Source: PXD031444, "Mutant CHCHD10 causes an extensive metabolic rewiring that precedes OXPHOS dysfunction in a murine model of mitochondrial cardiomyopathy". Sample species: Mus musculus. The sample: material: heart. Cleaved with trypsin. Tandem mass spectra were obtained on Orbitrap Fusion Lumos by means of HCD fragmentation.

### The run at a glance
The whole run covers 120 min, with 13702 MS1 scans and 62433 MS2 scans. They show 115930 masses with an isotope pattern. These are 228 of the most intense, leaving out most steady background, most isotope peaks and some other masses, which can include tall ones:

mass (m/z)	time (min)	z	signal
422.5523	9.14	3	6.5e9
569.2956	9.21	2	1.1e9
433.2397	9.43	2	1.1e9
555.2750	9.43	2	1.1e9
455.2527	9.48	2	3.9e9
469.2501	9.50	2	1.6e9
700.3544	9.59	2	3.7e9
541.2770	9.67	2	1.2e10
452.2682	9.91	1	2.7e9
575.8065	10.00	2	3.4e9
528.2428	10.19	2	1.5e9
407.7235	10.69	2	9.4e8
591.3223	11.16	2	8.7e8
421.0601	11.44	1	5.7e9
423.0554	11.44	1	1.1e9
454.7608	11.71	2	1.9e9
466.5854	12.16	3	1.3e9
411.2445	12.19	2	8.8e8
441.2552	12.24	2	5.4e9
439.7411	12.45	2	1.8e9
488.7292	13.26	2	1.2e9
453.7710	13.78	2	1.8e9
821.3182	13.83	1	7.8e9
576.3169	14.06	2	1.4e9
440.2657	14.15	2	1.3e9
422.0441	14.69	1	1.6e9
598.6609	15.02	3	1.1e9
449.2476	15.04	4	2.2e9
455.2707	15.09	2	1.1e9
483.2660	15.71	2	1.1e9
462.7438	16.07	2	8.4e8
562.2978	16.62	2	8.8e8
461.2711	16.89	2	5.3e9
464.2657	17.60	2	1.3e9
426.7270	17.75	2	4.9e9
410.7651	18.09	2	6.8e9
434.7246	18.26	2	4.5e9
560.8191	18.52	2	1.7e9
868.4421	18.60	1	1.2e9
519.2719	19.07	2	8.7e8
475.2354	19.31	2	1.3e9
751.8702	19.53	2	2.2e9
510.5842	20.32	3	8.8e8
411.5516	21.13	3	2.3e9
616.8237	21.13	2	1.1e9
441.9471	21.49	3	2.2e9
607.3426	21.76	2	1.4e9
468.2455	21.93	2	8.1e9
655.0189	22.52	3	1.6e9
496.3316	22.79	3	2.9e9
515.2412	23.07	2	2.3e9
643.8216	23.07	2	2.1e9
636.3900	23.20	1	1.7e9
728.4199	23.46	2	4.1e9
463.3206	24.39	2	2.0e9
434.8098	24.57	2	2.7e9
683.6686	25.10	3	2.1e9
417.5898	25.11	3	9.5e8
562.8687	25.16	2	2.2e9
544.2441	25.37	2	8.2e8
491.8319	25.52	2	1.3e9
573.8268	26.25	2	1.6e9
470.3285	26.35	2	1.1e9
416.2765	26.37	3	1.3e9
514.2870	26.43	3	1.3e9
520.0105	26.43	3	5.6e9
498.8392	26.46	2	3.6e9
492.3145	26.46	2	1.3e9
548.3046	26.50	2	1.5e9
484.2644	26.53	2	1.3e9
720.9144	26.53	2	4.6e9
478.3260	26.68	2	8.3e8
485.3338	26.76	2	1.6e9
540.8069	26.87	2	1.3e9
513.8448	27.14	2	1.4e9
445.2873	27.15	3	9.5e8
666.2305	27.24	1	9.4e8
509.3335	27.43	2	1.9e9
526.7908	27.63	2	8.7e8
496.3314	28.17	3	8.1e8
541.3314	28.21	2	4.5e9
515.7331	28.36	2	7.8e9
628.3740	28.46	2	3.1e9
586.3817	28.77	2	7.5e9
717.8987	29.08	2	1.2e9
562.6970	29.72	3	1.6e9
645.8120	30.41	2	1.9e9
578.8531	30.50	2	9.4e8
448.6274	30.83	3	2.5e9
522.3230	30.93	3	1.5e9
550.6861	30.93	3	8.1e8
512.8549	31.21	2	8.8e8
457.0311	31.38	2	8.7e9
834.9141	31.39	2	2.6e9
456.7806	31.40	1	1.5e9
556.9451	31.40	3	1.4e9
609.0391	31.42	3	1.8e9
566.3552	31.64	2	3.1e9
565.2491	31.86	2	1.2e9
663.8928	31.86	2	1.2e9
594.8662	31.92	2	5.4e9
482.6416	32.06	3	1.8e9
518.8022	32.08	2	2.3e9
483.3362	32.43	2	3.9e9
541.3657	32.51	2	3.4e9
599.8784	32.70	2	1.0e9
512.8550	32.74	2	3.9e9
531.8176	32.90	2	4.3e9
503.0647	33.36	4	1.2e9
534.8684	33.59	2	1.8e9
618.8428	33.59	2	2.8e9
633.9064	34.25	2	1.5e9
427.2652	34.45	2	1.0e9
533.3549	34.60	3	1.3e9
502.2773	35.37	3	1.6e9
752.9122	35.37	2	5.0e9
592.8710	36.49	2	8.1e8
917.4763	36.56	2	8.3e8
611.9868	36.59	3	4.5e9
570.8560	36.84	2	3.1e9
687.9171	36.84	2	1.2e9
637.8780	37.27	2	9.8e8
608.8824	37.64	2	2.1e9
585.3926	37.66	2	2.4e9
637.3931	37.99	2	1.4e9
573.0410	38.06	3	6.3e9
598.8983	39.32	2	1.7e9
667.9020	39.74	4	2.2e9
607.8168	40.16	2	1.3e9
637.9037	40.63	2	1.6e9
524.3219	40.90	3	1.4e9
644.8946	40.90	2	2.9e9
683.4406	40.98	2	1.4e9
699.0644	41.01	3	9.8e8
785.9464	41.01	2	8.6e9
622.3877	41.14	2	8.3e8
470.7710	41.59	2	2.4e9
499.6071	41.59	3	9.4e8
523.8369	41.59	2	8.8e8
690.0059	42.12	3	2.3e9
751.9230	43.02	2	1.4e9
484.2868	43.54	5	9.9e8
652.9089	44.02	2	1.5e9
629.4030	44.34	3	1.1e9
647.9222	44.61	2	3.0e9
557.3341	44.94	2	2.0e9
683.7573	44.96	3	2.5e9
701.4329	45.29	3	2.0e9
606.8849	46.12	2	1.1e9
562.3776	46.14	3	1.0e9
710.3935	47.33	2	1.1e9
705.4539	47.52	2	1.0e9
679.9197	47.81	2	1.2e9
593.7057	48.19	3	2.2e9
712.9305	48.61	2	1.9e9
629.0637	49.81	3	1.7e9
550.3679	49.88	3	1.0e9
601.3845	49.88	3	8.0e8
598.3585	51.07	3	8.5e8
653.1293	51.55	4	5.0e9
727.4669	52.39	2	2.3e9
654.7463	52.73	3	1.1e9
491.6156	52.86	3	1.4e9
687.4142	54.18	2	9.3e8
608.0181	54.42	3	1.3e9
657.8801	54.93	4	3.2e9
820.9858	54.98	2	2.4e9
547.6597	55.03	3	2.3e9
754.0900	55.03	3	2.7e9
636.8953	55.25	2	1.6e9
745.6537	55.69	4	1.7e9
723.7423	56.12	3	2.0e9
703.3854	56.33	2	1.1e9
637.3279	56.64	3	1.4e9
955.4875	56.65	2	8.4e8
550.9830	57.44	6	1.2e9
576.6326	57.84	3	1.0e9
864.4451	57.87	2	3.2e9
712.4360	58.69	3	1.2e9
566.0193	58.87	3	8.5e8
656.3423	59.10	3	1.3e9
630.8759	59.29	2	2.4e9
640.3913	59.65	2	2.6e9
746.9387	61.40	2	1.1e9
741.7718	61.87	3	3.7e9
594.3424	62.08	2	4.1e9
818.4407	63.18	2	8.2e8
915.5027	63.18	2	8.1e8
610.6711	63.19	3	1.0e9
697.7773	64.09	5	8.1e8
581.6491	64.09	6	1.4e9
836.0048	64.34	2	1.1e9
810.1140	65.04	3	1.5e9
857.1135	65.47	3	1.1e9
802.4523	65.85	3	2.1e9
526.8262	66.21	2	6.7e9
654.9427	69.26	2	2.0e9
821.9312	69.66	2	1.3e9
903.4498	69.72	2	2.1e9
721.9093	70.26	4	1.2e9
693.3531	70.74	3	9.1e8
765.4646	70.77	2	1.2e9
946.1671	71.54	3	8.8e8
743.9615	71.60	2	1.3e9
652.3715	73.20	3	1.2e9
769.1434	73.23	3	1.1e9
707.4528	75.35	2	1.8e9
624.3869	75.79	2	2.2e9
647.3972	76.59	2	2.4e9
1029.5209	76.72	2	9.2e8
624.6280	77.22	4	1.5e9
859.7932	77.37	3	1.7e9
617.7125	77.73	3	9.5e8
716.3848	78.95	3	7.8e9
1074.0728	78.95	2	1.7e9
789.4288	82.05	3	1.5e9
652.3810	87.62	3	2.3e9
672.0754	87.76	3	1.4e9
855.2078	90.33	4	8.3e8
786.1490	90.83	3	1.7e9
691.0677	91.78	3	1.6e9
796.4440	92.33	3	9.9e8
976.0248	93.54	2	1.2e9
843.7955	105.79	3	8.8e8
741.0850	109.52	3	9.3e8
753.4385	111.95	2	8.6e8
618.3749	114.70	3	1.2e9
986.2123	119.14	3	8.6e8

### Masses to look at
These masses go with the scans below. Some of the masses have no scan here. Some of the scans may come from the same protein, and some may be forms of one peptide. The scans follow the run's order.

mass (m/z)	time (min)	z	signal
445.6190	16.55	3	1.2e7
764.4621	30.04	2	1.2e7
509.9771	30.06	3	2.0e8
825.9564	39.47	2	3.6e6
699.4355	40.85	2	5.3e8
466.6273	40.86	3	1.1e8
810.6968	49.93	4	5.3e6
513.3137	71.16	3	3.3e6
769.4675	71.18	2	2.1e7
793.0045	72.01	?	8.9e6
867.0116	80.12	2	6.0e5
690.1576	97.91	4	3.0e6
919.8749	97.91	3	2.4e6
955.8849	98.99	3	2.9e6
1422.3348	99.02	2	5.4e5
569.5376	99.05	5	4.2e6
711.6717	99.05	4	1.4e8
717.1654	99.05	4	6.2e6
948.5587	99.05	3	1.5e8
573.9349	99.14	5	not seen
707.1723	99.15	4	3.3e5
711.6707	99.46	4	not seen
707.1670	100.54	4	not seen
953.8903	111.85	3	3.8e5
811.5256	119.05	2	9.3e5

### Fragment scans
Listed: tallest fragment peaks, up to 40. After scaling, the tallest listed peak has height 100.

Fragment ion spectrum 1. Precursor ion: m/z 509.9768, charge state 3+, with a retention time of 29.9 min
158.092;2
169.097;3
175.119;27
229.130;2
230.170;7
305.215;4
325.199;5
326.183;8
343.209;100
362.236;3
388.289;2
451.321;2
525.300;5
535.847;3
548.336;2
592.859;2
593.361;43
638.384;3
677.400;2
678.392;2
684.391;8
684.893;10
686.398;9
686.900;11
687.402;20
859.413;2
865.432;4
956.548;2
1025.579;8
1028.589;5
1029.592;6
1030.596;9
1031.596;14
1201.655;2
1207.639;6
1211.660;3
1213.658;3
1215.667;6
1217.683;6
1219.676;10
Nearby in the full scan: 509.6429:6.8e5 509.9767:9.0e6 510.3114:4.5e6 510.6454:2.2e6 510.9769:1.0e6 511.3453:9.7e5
Likeliest peptide: (tmtpro)-GYLK(tmtpro)DPAR, 99%
From: Long-chain-fatty-acid--CoA ligase 1 (Acsl1, P41216)
Explained peaks: 158.092 (y1-NH3), 169.097 (internal-PA), 175.119 (y1), 229.130 (y2-NH3), 305.215 (intact tag), 325.199 (y3-H2O), 326.183 (y3-NH3), 343.209 (y3), 362.236 (b1), 525.300 (b2), 535.847 (b4^2), 548.336 (internal-K(tmtpro)D), 593.361 (b5^2), 638.384 (b3), 677.400 (b7^2)

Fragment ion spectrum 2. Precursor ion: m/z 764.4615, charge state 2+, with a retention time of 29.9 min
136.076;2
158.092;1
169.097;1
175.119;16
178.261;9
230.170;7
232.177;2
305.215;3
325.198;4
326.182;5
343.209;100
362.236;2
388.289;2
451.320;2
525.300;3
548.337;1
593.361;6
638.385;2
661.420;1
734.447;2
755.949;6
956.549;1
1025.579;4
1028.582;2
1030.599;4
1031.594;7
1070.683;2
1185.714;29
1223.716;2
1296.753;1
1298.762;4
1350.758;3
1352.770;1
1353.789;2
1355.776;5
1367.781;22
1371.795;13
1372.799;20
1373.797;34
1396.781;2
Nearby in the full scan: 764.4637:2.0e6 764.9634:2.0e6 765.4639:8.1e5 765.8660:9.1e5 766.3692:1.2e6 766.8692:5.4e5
The same neutral mass as scan 1, at another charge and at about the same time. Shared peaks include that scan's b1, b2, b3, b5^2, y1 and y3.
Likeliest peptide: (tmtpro)-GYLK(tmtpro)DPAR, 99%
From: Long-chain-fatty-acid--CoA ligase 1 (Acsl1, P41216)
Explained peaks: 136.076 (imm(Y)), 158.092 (y1-NH3), 169.097 (internal-PA), 175.119 (y1), 305.215 (intact tag), 325.198 (y3-H2O), 326.182 (y3-NH3), 343.209 (y3), 362.236 (b1), 525.300 (b2), 548.337 (internal-K(tmtpro)D), 593.361 (b5^2), 638.385 (b3), 661.420 (internal-LK(tmtpro)D), 755.949 (precursor-NH3^2), 1070.683 (b4), 1185.714 (b5)

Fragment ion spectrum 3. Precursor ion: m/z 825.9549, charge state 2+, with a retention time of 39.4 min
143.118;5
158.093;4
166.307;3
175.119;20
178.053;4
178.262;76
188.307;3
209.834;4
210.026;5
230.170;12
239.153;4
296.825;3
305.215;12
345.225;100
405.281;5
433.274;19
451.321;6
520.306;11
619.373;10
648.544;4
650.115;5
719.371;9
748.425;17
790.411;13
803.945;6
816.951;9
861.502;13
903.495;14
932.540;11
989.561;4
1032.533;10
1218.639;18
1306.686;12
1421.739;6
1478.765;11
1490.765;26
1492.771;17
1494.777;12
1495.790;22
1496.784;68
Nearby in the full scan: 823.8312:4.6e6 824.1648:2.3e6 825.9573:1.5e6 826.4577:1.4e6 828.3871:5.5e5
Likeliest peptide: (tmtpro)-QSVEIAGTTDGIR, 99%
From: Long-chain-fatty-acid--CoA ligase 1 (Acsl1, P41216)
Explained peaks: 158.093 (y1-NH3), 175.119 (y1), 305.215 (intact tag), 345.225 (y3), 405.281 (a1), 433.274 (b1), 520.306 (b2), 619.373 (b3), 719.371 (y7), 748.425 (b4), 790.411 (y8), 816.951 (precursor-H2O^2), 861.502 (b5), 903.495 (y9), 932.540 (b6), 989.561 (b7), 1032.533 (y10), 1218.639 (y12), 1306.686 (b10)

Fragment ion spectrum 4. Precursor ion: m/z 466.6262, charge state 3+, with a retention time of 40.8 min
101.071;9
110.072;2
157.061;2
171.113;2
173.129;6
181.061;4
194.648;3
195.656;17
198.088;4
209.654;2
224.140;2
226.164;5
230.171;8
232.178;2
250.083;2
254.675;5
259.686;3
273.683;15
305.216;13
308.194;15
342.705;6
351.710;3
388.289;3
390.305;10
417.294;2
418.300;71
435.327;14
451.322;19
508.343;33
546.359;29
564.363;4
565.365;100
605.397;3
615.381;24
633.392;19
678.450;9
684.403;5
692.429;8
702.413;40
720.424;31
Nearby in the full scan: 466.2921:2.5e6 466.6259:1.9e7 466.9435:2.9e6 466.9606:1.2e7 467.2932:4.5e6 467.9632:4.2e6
Likeliest peptide: (tmtpro)-IQSSLGGK(tmtpro), 99%
From: Long-chain-fatty-acid--CoA ligase 1 (Acsl1, P41216)
Explained peaks: 101.071 (imm(Q)), 171.113 (internal-LG), 226.164 (y1^2), 254.675 (y2^2), 305.216 (intact tag), 390.305 (a1), 418.300 (b1), 451.322 (y1), 508.343 (y2), 546.359 (b2), 565.365 (y3), 605.397 (a3), 615.381 (b3-H2O), 633.392 (b3), 678.450 (y4), 692.429 (a4), 702.413 (b4-H2O), 720.424 (b4)

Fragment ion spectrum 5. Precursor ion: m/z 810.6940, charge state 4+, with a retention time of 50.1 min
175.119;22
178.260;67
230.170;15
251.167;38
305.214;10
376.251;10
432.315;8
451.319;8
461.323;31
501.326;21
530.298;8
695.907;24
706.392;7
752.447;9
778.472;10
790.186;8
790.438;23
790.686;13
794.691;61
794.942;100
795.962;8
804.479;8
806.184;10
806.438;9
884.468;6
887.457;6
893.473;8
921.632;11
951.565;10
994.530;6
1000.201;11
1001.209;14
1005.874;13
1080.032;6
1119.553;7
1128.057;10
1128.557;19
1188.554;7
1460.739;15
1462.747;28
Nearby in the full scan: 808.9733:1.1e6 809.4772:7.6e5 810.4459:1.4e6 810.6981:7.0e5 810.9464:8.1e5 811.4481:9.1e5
Likeliest peptide: (tmtpro)-ALK(tmtpro)PPC(cam)DLSM(ox)QSVEIAGTTDGIRR, 90%
From: Long-chain-fatty-acid--CoA ligase 1 (Acsl1, P41216)
Explained peaks: 175.119 (y1), 251.167 (y4^2), 305.214 (intact tag), 376.251 (b1), 461.323 (b3^2), 501.326 (y4), 530.298 (y10^2), 695.907 (b7^2), 752.447 (b8^2), 794.691 (precursor-CH4SO^4), 794.942 (precursor-CH4SO^4 isotope), 795.962 (b9^2), 806.184 (precursor-H2O^4), 806.438 (precursor-NH3^4), 921.632 (b3)

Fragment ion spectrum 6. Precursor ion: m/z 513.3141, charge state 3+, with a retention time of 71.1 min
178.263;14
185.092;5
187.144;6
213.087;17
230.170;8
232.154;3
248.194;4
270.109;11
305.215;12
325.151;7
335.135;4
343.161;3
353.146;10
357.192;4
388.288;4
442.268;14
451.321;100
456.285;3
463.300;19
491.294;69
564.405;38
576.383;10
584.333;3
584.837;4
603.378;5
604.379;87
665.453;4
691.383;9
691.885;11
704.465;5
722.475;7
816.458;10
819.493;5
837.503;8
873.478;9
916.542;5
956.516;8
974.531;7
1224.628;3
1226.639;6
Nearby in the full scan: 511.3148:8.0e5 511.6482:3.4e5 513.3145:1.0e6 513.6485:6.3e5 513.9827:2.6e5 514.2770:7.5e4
Likeliest peptide: (tmtpro)-WLPN(deam)GTLK(tmtpro), 99%
From: Long-chain-fatty-acid--CoA ligase 1 (Acsl1, P41216) (or a close relative)
Explained peaks: 185.092 (internal-PN(deam)-CO), 213.087 (internal-PN(deam)), 270.109 (internal-PN(deam)G), 305.215 (intact tag), 451.321 (y1), 463.300 (a1), 491.294 (b1), 564.405 (y2), 576.383 (a2), 604.379 (b2), 665.453 (y3), 704.465 (y4-H2O), 722.475 (y4), 816.458 (b4), 819.493 (y5-H2O), 837.503 (y5), 873.478 (b5), 916.542 (y6-H2O), 956.516 (b6-H2O), 974.531 (b6)

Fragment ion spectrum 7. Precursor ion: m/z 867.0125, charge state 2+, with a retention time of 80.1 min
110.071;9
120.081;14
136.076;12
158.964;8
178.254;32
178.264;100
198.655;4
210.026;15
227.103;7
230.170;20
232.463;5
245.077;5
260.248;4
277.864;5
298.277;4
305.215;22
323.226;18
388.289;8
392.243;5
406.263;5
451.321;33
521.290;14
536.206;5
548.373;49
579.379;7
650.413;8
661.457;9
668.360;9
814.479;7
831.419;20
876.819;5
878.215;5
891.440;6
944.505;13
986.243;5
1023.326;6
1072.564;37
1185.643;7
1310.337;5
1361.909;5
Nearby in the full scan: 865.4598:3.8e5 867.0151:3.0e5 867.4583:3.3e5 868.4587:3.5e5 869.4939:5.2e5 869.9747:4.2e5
Likeliest peptide: (tmtpro)-TDFYLQLPK(tmtpro), 99%
From: N6-Methyl-AMP deaminase (Mapda, Q80SY6)
Explained peaks: 120.081 (imm(F)), 136.076 (imm(Y)), 305.215 (intact tag), 406.263 (b1), 451.321 (y1), 521.290 (b2), 548.373 (y2), 661.457 (y3), 668.360 (b3), 831.419 (b4), 944.505 (b5), 1072.564 (b6), 1185.643 (b7)

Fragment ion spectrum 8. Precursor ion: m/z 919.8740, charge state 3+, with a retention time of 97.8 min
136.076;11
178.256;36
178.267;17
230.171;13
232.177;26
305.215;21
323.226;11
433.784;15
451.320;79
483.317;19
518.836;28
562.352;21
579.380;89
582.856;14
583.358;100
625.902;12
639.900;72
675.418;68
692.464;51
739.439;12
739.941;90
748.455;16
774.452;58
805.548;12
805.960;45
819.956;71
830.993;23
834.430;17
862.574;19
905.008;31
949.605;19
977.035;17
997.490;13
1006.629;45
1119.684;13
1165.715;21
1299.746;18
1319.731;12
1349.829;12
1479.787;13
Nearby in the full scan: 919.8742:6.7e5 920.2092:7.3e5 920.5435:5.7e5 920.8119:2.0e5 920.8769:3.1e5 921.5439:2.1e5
Likeliest peptide: (tmtpro)-K(tmtpro)EVAELAEC(cam)IGSGLIQK(tmtpro), 99%
From: Long-chain-fatty-acid--CoA ligase 1 (Acsl1, P41216)
Explained peaks: 305.215 (intact tag), 433.784 (b2^2), 451.320 (y1), 483.317 (b3^2), 518.836 (b4^2), 562.352 (y2-NH3), 579.380 (y2), 583.358 (b5^2), 639.900 (b6^2), 675.418 (b7^2), 692.464 (y3), 739.941 (b8^2), 805.548 (y4), 819.956 (b9^2), 862.574 (y5), 905.008 (b11^2), 949.605 (y6), 977.035 (b13^2), 1006.629 (y7), 1165.715 (b5), 1349.829 (b7)

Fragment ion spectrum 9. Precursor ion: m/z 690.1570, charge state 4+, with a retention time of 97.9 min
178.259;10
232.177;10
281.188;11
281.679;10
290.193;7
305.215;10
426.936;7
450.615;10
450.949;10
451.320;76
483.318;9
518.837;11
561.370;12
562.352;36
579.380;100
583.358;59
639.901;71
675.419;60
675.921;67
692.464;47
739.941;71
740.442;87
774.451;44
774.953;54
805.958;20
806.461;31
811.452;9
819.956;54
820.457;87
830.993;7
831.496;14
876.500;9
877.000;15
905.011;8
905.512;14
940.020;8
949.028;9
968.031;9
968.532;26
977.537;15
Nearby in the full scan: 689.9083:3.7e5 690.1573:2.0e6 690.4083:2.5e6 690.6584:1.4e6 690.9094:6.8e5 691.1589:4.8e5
Same neutral mass as scan 8, at another charge and at about the same time. The peaks in common include that scan's b6^2, b7^2, b8^2, b9^2, b11^2, y1, y2 and y3.
Likeliest peptide: (tmtpro)-K(tmtpro)EVAELAEC(cam)IGSGLIQK(tmtpro), 99%
From: Long-chain-fatty-acid--CoA ligase 1 (Acsl1, P41216)
Explained peaks: 281.679 (y2-NH3^2), 290.193 (y2^2), 305.215 (intact tag), 451.320 (y1), 483.318 (b3^2), 518.837 (b4^2), 561.370 (y2-H2O), 562.352 (y2-NH3), 579.380 (y2), 583.358 (b5^2), 639.901 (b6^2), 675.419 (b7^2), 675.921 (b7^2 isotope), 692.464 (y3), 739.941 (b8^2), 740.442 (b8^2 isotope), 819.956 (b9^2), 820.457 (b9^2 isotope), 876.500 (b10^2), 877.000 (b10^2 isotope), 905.011 (b11^2), 905.512 (b11^2 isotope), 940.020 (b12-NH3^2), 968.031 (b13-H2O^2)

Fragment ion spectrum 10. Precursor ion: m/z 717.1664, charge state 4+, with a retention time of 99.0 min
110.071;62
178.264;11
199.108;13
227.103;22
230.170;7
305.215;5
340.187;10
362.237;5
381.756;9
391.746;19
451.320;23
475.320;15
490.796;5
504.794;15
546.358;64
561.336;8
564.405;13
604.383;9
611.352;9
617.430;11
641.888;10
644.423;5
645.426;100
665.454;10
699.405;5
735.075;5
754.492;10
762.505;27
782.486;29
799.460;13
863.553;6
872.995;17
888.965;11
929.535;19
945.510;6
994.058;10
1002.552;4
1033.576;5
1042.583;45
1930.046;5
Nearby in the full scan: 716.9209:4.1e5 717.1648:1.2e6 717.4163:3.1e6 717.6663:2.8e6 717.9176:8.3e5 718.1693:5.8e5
Likeliest peptide: (tmtpro)-GIAVHPELFSIDNGLLTPTLK(tmtpro) with a sodium ion in place of a proton (+21.982 Da) (unlocalised), 90%
From: Long-chain-fatty-acid--CoA ligase 1 (Acsl1, P41216)
Explained peaks: 110.071 (imm(H)), 199.108 (internal-TP), 227.103 (internal-PE), 305.215 (intact tag), 340.187 (internal-PEL), 362.237 (b1), 381.756 (y4^2), 391.746 (b5^2), 451.320 (y1), 475.320 (b2), 504.794 (b7^2), 546.358 (b3), 561.336 (b8^2), 564.405 (y2), 617.430 (a4), 645.426 (b4), 665.454 (y3), 699.405 (y10^2), 754.492 (a5), 762.505 (y4), 782.486 (b5), 799.460 (y12^2), 863.553 (y5), 872.995 (y13^2), 888.965 (b14^2), 929.535 (y14^2), 945.510 (b15^2), 994.058 (y15^2), 1033.576 (y16-H2O^2), 1042.583 (y16^2)

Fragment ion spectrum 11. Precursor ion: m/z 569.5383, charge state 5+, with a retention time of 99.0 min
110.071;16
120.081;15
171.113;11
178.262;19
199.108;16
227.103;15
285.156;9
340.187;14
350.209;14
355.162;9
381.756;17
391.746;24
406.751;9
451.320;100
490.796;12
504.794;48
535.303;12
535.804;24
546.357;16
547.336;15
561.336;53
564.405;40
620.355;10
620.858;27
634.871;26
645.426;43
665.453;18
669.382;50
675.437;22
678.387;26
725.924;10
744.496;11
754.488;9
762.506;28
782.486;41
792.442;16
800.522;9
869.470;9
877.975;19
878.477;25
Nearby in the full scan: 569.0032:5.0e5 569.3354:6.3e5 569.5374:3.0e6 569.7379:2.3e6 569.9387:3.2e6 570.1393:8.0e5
Relative to scan 10, this peptide measures about 21.98 Da lighter. Recurring here: that scan's b5^2, b7^2, b8^2, y1, y2, y3, y4 and y4^2. Moved by the same mass, divided by the ion's charge: scan 10's b14^2 to 877.975.
Likeliest peptide: (tmtpro)-GIAVHPELFSIDNGLLTPTLK(tmtpro), 99%
From: Long-chain-fatty-acid--CoA ligase 1 (Acsl1, P41216)
Explained peaks: 110.071 (imm(H)), 120.081 (imm(F)), 171.113 (internal-AV), 199.108 (internal-TP), 227.103 (internal-PE), 285.156 (internal-NGL), 340.187 (internal-PEL), 381.756 (y4^2), 391.746 (b5^2), 451.320 (y1), 504.794 (b7^2), 546.357 (b3), 561.336 (b8^2), 564.405 (y2), 634.871 (b9^2), 645.426 (b4), 665.453 (y3), 669.382 (b10-H2O^2), 678.387 (b10^2), 725.924 (b11-H2O^2), 744.496 (y4-H2O), 754.488 (a5), 762.506 (y4), 782.486 (b5), 792.442 (b12^2), 869.470 (b14-NH3^2), 877.975 (b14^2), 878.477 (b14^2 isotope)

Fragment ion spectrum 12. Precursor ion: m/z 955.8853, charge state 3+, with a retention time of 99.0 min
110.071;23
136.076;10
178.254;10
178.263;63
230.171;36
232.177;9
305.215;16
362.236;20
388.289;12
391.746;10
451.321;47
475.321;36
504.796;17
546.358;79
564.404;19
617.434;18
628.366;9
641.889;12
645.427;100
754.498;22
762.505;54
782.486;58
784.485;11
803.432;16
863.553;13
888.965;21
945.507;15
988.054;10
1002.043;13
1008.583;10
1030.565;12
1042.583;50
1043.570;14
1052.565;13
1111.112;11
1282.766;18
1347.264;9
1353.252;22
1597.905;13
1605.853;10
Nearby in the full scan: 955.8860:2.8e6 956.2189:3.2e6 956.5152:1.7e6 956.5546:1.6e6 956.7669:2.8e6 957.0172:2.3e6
The same neutral mass as scan 10, in a different charge state and at about the same time. The peaks in common include that scan's b7^2, b14^2, b15^2, y1, y2, y4, y5 and y16^2.
Likeliest peptide: (tmtpro)-GIAVHPELFSIDNGLLTPTLK(tmtpro), carrying a sodium ion in place of a proton (+21.982 Da) at an undetermined site, 90%
From: Long-chain-fatty-acid--CoA ligase 1 (Acsl1, P41216)
Explained peaks: 110.071 (imm(H)), 305.215 (intact tag), 362.236 (b1), 391.746 (b5^2), 451.321 (y1), 475.321 (b2), 504.796 (b7^2), 546.358 (b3), 564.404 (y2), 617.434 (a4), 645.427 (b4), 762.505 (y4), 782.486 (b5), 803.432 (b12^2), 863.553 (y5), 888.965 (b14^2), 945.507 (b15^2), 1002.043 (b16^2), 1008.583 (b7), 1042.583 (y16^2), 1043.570 (b17-H2O^2), 1052.565 (b17^2), 1111.112 (y17^2), 1597.905 (y12), 1605.853 (b12)

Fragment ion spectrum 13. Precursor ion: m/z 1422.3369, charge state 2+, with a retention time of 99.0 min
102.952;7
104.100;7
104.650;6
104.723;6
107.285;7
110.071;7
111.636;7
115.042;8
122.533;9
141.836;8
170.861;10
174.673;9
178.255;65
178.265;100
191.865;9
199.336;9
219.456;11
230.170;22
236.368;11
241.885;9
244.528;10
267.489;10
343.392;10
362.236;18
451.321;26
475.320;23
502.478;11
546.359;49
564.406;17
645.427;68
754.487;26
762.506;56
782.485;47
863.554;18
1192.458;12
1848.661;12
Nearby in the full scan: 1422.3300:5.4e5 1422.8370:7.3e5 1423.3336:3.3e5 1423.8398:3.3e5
Same neutral mass as scan 11, at another charge and at about the same time. The peaks in common include scan 11's b3, b4, b5, y1, y2 and y4.
Likeliest peptide: (tmtpro)-GIAVHPELFSIDNGLLTPTLK(tmtpro), 90%
From: Long-chain-fatty-acid--CoA ligase 1 (Acsl1, P41216)
Explained peaks: 110.071 (imm(H)), 362.236 (b1), 451.321 (y1), 475.320 (b2), 546.359 (b3), 564.406 (y2), 645.427 (b4), 754.487 (a5), 762.506 (y4), 782.485 (b5), 863.554 (y5)

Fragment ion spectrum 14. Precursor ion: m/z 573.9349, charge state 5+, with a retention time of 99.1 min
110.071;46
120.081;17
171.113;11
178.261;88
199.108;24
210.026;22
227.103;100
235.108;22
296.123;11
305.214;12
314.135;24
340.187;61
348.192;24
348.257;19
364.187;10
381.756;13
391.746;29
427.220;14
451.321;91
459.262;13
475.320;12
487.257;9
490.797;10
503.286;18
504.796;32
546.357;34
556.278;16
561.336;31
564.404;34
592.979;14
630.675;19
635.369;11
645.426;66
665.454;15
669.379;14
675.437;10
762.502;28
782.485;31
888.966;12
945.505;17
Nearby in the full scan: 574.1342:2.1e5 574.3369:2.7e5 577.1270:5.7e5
The same neutral mass as scan 10, in a different charge state and at about the same time. The peaks in common include that scan's b8^2, b14^2, b15^2, y1, y2, y3, y4 and y4^2.
Likeliest peptide: (tmtpro)-GIAVHPELFSIDNGLLTPTLK(tmtpro) and a sodium ion in place of a proton (+21.982 Da), position not fixed by the fragments, 90%
From: Long-chain-fatty-acid--CoA ligase 1 (Acsl1, P41216)
Explained peaks: 110.071 (imm(H)), 120.081 (imm(F)), 171.113 (internal-AV), 199.108 (internal-TP), 227.103 (internal-PE), 235.108 (internal-FS), 305.214 (intact tag), 340.187 (internal-PEL), 348.192 (internal-LFS), 381.756 (y4^2), 391.746 (b5^2), 451.321 (y1), 475.320 (b2), 487.257 (internal-PELF), 504.796 (b7^2), 546.357 (b3), 561.336 (b8^2), 564.404 (y2), 645.426 (b4), 665.454 (y3), 669.379 (b10-H2O^2), 762.502 (y4), 782.485 (b5), 888.966 (b14^2), 945.505 (b15^2)

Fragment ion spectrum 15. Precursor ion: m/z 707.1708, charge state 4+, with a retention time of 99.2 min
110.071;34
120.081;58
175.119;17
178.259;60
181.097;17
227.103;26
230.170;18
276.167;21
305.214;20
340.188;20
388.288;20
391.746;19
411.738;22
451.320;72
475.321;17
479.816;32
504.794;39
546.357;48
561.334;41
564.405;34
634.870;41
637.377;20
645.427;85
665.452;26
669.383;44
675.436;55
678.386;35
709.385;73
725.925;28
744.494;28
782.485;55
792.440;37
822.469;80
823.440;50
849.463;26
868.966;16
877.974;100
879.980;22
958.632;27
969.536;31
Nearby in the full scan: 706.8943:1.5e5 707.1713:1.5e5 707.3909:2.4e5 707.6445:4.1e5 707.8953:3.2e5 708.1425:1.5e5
Likeliest peptide: (tmtpro)-GIAVHPELFSIDNGLLT(-h2o)PTLK(tmtpro), 45%; or (tmtpro)-GIAVHPELFSIDNGLLTPT(-h2o)LK(tmtpro), 35%
These differ only in where the modification sits.
From: Long-chain-fatty-acid--CoA ligase 1 (Acsl1, P41216), if the peptide is right
Explained peaks under the best match: 110.071 (imm(H)), 120.081 (imm(F)), 181.097 (internal-T(-h2o)P), 227.103 (internal-PE), 305.214 (intact tag), 340.188 (internal-PEL), 391.746 (b5^2), 451.320 (y1), 475.321 (b2), 479.816 (y6^2), 504.794 (b7^2), 546.357 (b3), 561.334 (b8^2), 564.405 (y2), 634.870 (b9^2), 645.427 (b4), 665.452 (y3), 669.383 (b10-H2O^2), 678.386 (b10^2), 725.925 (b11-H2O^2), 744.494 (y4-H2O), 782.485 (b5), 792.440 (b12^2), 849.463 (b13^2), 868.966 (b14-H2O^2), 877.974 (b14^2), 958.632 (y6)

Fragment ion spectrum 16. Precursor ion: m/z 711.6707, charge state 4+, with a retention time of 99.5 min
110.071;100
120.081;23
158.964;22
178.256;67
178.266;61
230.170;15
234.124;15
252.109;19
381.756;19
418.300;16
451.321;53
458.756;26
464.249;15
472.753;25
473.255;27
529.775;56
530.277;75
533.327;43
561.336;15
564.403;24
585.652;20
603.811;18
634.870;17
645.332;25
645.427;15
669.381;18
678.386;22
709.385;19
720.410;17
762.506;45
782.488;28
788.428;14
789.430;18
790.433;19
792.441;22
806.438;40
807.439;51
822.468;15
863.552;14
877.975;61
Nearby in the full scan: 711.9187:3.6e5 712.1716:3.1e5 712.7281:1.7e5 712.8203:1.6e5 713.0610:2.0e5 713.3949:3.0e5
Same neutral mass as scan 11, at another charge and at about the same time. Recurring here: that scan's b9^2, b10^2, b12^2, b14^2, y1, y2, y4 and y4^2.
Likeliest peptide: (tmtpro)-GIAVHPELFSIDNGLLTPTLK(tmtpro), 99%
From: Long-chain-fatty-acid--CoA ligase 1 (Acsl1, P41216)
Explained peaks: 110.071 (imm(H)), 120.081 (imm(F)), 381.756 (y4^2), 451.321 (y1), 561.336 (b8^2), 564.403 (y2), 634.870 (b9^2), 645.427 (b4), 669.381 (b10-H2O^2), 678.386 (b10^2), 762.506 (y4), 782.488 (b5), 792.441 (b12^2), 863.552 (y5), 877.975 (b14^2)

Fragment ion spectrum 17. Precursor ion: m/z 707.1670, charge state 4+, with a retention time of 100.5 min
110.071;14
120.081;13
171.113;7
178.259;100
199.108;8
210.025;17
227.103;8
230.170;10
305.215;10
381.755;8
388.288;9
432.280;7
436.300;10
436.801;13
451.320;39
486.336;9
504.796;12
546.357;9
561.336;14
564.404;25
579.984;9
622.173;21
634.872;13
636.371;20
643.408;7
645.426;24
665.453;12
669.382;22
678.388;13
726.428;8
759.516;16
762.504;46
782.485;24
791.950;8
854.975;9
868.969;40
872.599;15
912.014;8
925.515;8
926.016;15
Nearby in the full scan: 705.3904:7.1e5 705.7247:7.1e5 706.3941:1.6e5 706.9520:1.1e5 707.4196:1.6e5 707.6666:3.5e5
Against scan 16, the neutral mass is about 18.01 Da lighter. Recurring here: that scan's b5, b8^2, b9^2, b10^2, y1, y2, y4 and y4^2. Shifted by that mass, divided by the ion's charge: scan 16's b14^2 to 868.969.
Likeliest peptide: (tmtpro)-GIAVHPELFSID(-h2o)NGLLTPTLK(tmtpro), 60%; or (tmtpro)-GIAVHPELFS(-h2o)IDNGLLTPTLK(tmtpro), 25%
These differ only in where the modification sits.
From: Long-chain-fatty-acid--CoA ligase 1 (Acsl1, P41216)
Explained peaks under the best match: 110.071 (imm(H)), 120.081 (imm(F)), 171.113 (internal-AV), 199.108 (internal-TP), 227.103 (internal-PE), 305.215 (intact tag), 381.755 (y4^2), 432.280 (y5^2), 451.320 (y1), 504.796 (b7^2), 546.357 (b3), 561.336 (b8^2), 564.404 (y2), 634.872 (b9^2), 645.426 (b4), 665.453 (y3), 669.382 (b10-H2O^2), 678.388 (b10^2), 762.504 (y4), 782.485 (b5), 868.969 (b14^2), 925.515 (b15^2), 926.016 (b15^2 isotope)

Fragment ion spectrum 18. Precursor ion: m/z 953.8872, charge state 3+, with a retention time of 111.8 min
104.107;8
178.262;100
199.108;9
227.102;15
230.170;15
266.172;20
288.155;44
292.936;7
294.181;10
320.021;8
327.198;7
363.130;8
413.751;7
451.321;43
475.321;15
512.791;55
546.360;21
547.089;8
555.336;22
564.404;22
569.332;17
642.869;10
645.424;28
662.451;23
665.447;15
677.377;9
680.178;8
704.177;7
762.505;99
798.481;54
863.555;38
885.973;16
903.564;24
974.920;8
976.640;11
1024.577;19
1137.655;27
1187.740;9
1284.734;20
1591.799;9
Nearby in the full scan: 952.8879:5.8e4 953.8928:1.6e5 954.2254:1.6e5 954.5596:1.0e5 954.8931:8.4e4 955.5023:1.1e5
Relative to scan 13, the neutral mass is about 15.98 Da heavier. Shared peaks include that scan's b2, b3, b4, y1, y2, y4 and y5. Moved by the same mass: that scan's b5 to 798.481.
Likeliest peptide: (tmtpro)-GIAVH(ox)PELFSIDNGLLTPTLK(tmtpro), 90%
From: Long-chain-fatty-acid--CoA ligase 1 (Acsl1, P41216)
Explained peaks: 199.108 (internal-TP), 227.102 (internal-PE), 451.321 (y1), 475.321 (b2), 512.791 (b7^2), 546.360 (b3), 564.404 (y2), 569.332 (b8^2), 642.869 (b9^2), 645.424 (b4), 665.447 (y3), 677.377 (b10-H2O^2), 762.505 (y4), 798.481 (b5), 863.555 (y5), 885.973 (b14^2), 976.640 (y6), 1024.577 (b7), 1137.655 (b8), 1284.734 (b9)

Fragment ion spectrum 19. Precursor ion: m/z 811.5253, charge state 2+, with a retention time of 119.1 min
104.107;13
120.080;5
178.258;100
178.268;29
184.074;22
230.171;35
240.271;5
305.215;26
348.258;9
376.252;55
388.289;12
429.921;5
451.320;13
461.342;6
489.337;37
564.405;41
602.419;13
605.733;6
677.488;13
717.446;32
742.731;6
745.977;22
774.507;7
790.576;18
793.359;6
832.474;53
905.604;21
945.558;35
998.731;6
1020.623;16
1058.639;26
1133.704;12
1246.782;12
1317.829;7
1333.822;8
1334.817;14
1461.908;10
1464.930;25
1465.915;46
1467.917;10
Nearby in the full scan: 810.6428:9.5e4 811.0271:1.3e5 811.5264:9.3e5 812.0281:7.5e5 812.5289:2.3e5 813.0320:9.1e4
Likeliest peptide: (tmtpro)-AILDDLLK(tmtpro)L, 99%
From: Long-chain-fatty-acid--CoA ligase 1 (Acsl1, P41216)
Explained peaks: 305.215 (intact tag), 348.258 (a1), 376.252 (b1), 461.342 (a2), 489.337 (b2), 564.405 (y2), 602.419 (b3), 677.488 (y3), 717.446 (b4), 745.977 (b8^2), 774.507 (internal-DLLK(tmtpro)), 790.576 (y4), 832.474 (b5), 905.604 (y5), 945.558 (b6), 1020.623 (y6), 1058.639 (b7), 1133.704 (y7), 1246.782 (y8)

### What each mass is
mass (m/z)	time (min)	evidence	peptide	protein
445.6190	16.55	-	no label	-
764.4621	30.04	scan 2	(tmtpro)-GYLK(tmtpro)DPAR	Acsl1
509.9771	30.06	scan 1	(tmtpro)-GYLK(tmtpro)DPAR	Acsl1
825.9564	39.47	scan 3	(tmtpro)-QSVEIAGTTDGIR	Acsl1
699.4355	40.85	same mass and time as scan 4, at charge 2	(tmtpro)-IQSSLGGK(tmtpro)	Acsl1
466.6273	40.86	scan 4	(tmtpro)-IQSSLGGK(tmtpro)	Acsl1
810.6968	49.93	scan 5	(tmtpro)-ALK(tmtpro)PPC(cam)DLSM(ox)QSVEIAGTTDGIRR	Acsl1
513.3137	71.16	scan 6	(tmtpro)-WLPN(deam)GTLK(tmtpro)	Acsl1 (or a close relative)
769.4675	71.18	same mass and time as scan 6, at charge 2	(tmtpro)-WLPN(deam)GTLK(tmtpro)	Acsl1 (or a close relative)
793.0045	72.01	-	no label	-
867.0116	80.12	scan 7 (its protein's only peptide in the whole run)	(tmtpro)-TDFYLQLPK(tmtpro)	Mapda (rests on one peptide)
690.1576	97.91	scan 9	(tmtpro)-K(tmtpro)EVAELAEC(cam)IGSGLIQK(tmtpro)	Acsl1
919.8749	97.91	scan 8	(tmtpro)-K(tmtpro)EVAELAEC(cam)IGSGLIQK(tmtpro)	Acsl1
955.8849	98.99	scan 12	(tmtpro)-GIAVHPELFSIDNGLLTPTLK(tmtpro) with a sodium ion in place of a proton (+21.982 Da) (unlocalised)	Acsl1
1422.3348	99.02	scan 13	(tmtpro)-GIAVHPELFSIDNGLLTPTLK(tmtpro)	Acsl1
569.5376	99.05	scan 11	(tmtpro)-GIAVHPELFSIDNGLLTPTLK(tmtpro)	Acsl1
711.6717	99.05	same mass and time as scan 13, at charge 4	(tmtpro)-GIAVHPELFSIDNGLLTPTLK(tmtpro)	Acsl1
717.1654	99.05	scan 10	(tmtpro)-GIAVHPELFSIDNGLLTPTLK(tmtpro) plus a sodium ion in place of a proton (+21.982 Da), site not determined	Acsl1
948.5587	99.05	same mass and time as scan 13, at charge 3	(tmtpro)-GIAVHPELFSIDNGLLTPTLK(tmtpro)	Acsl1
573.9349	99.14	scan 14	(tmtpro)-GIAVHPELFSIDNGLLTPTLK(tmtpro) with a sodium ion in place of a proton (+21.982 Da) (unlocalised)	Acsl1
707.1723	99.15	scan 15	(tmtpro)-GIAVHPELFSIDNGLLT(-h2o)PTLK(tmtpro) (only a guess)	Acsl1, if the peptide is right
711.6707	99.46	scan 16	(tmtpro)-GIAVHPELFSIDNGLLTPTLK(tmtpro)	Acsl1
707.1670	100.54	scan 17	(tmtpro)-GIAVHPELFSID(-h2o)NGLLTPTLK(tmtpro) (site uncertain)	Acsl1
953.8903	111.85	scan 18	(tmtpro)-GIAVH(ox)PELFSIDNGLLTPTLK(tmtpro)	Acsl1
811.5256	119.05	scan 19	(tmtpro)-AILDDLLK(tmtpro)L	Acsl1

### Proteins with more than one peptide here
- Scans 1, 2, 3, 4, 5, 6, 8, 9, 10, 11, 12, 13, 14, 16, 17, 18 and 19: 8 peptides of Long-chain-fatty-acid--CoA ligase 1 (Acsl1, P41216). These scans cover residues 50-73, 125-141, 421-428, 519-526, 545-552, 634-642 and 656-676 of its 699 residues. 1 of the peptides could also come from a close relative. Scan 15 may belong here too.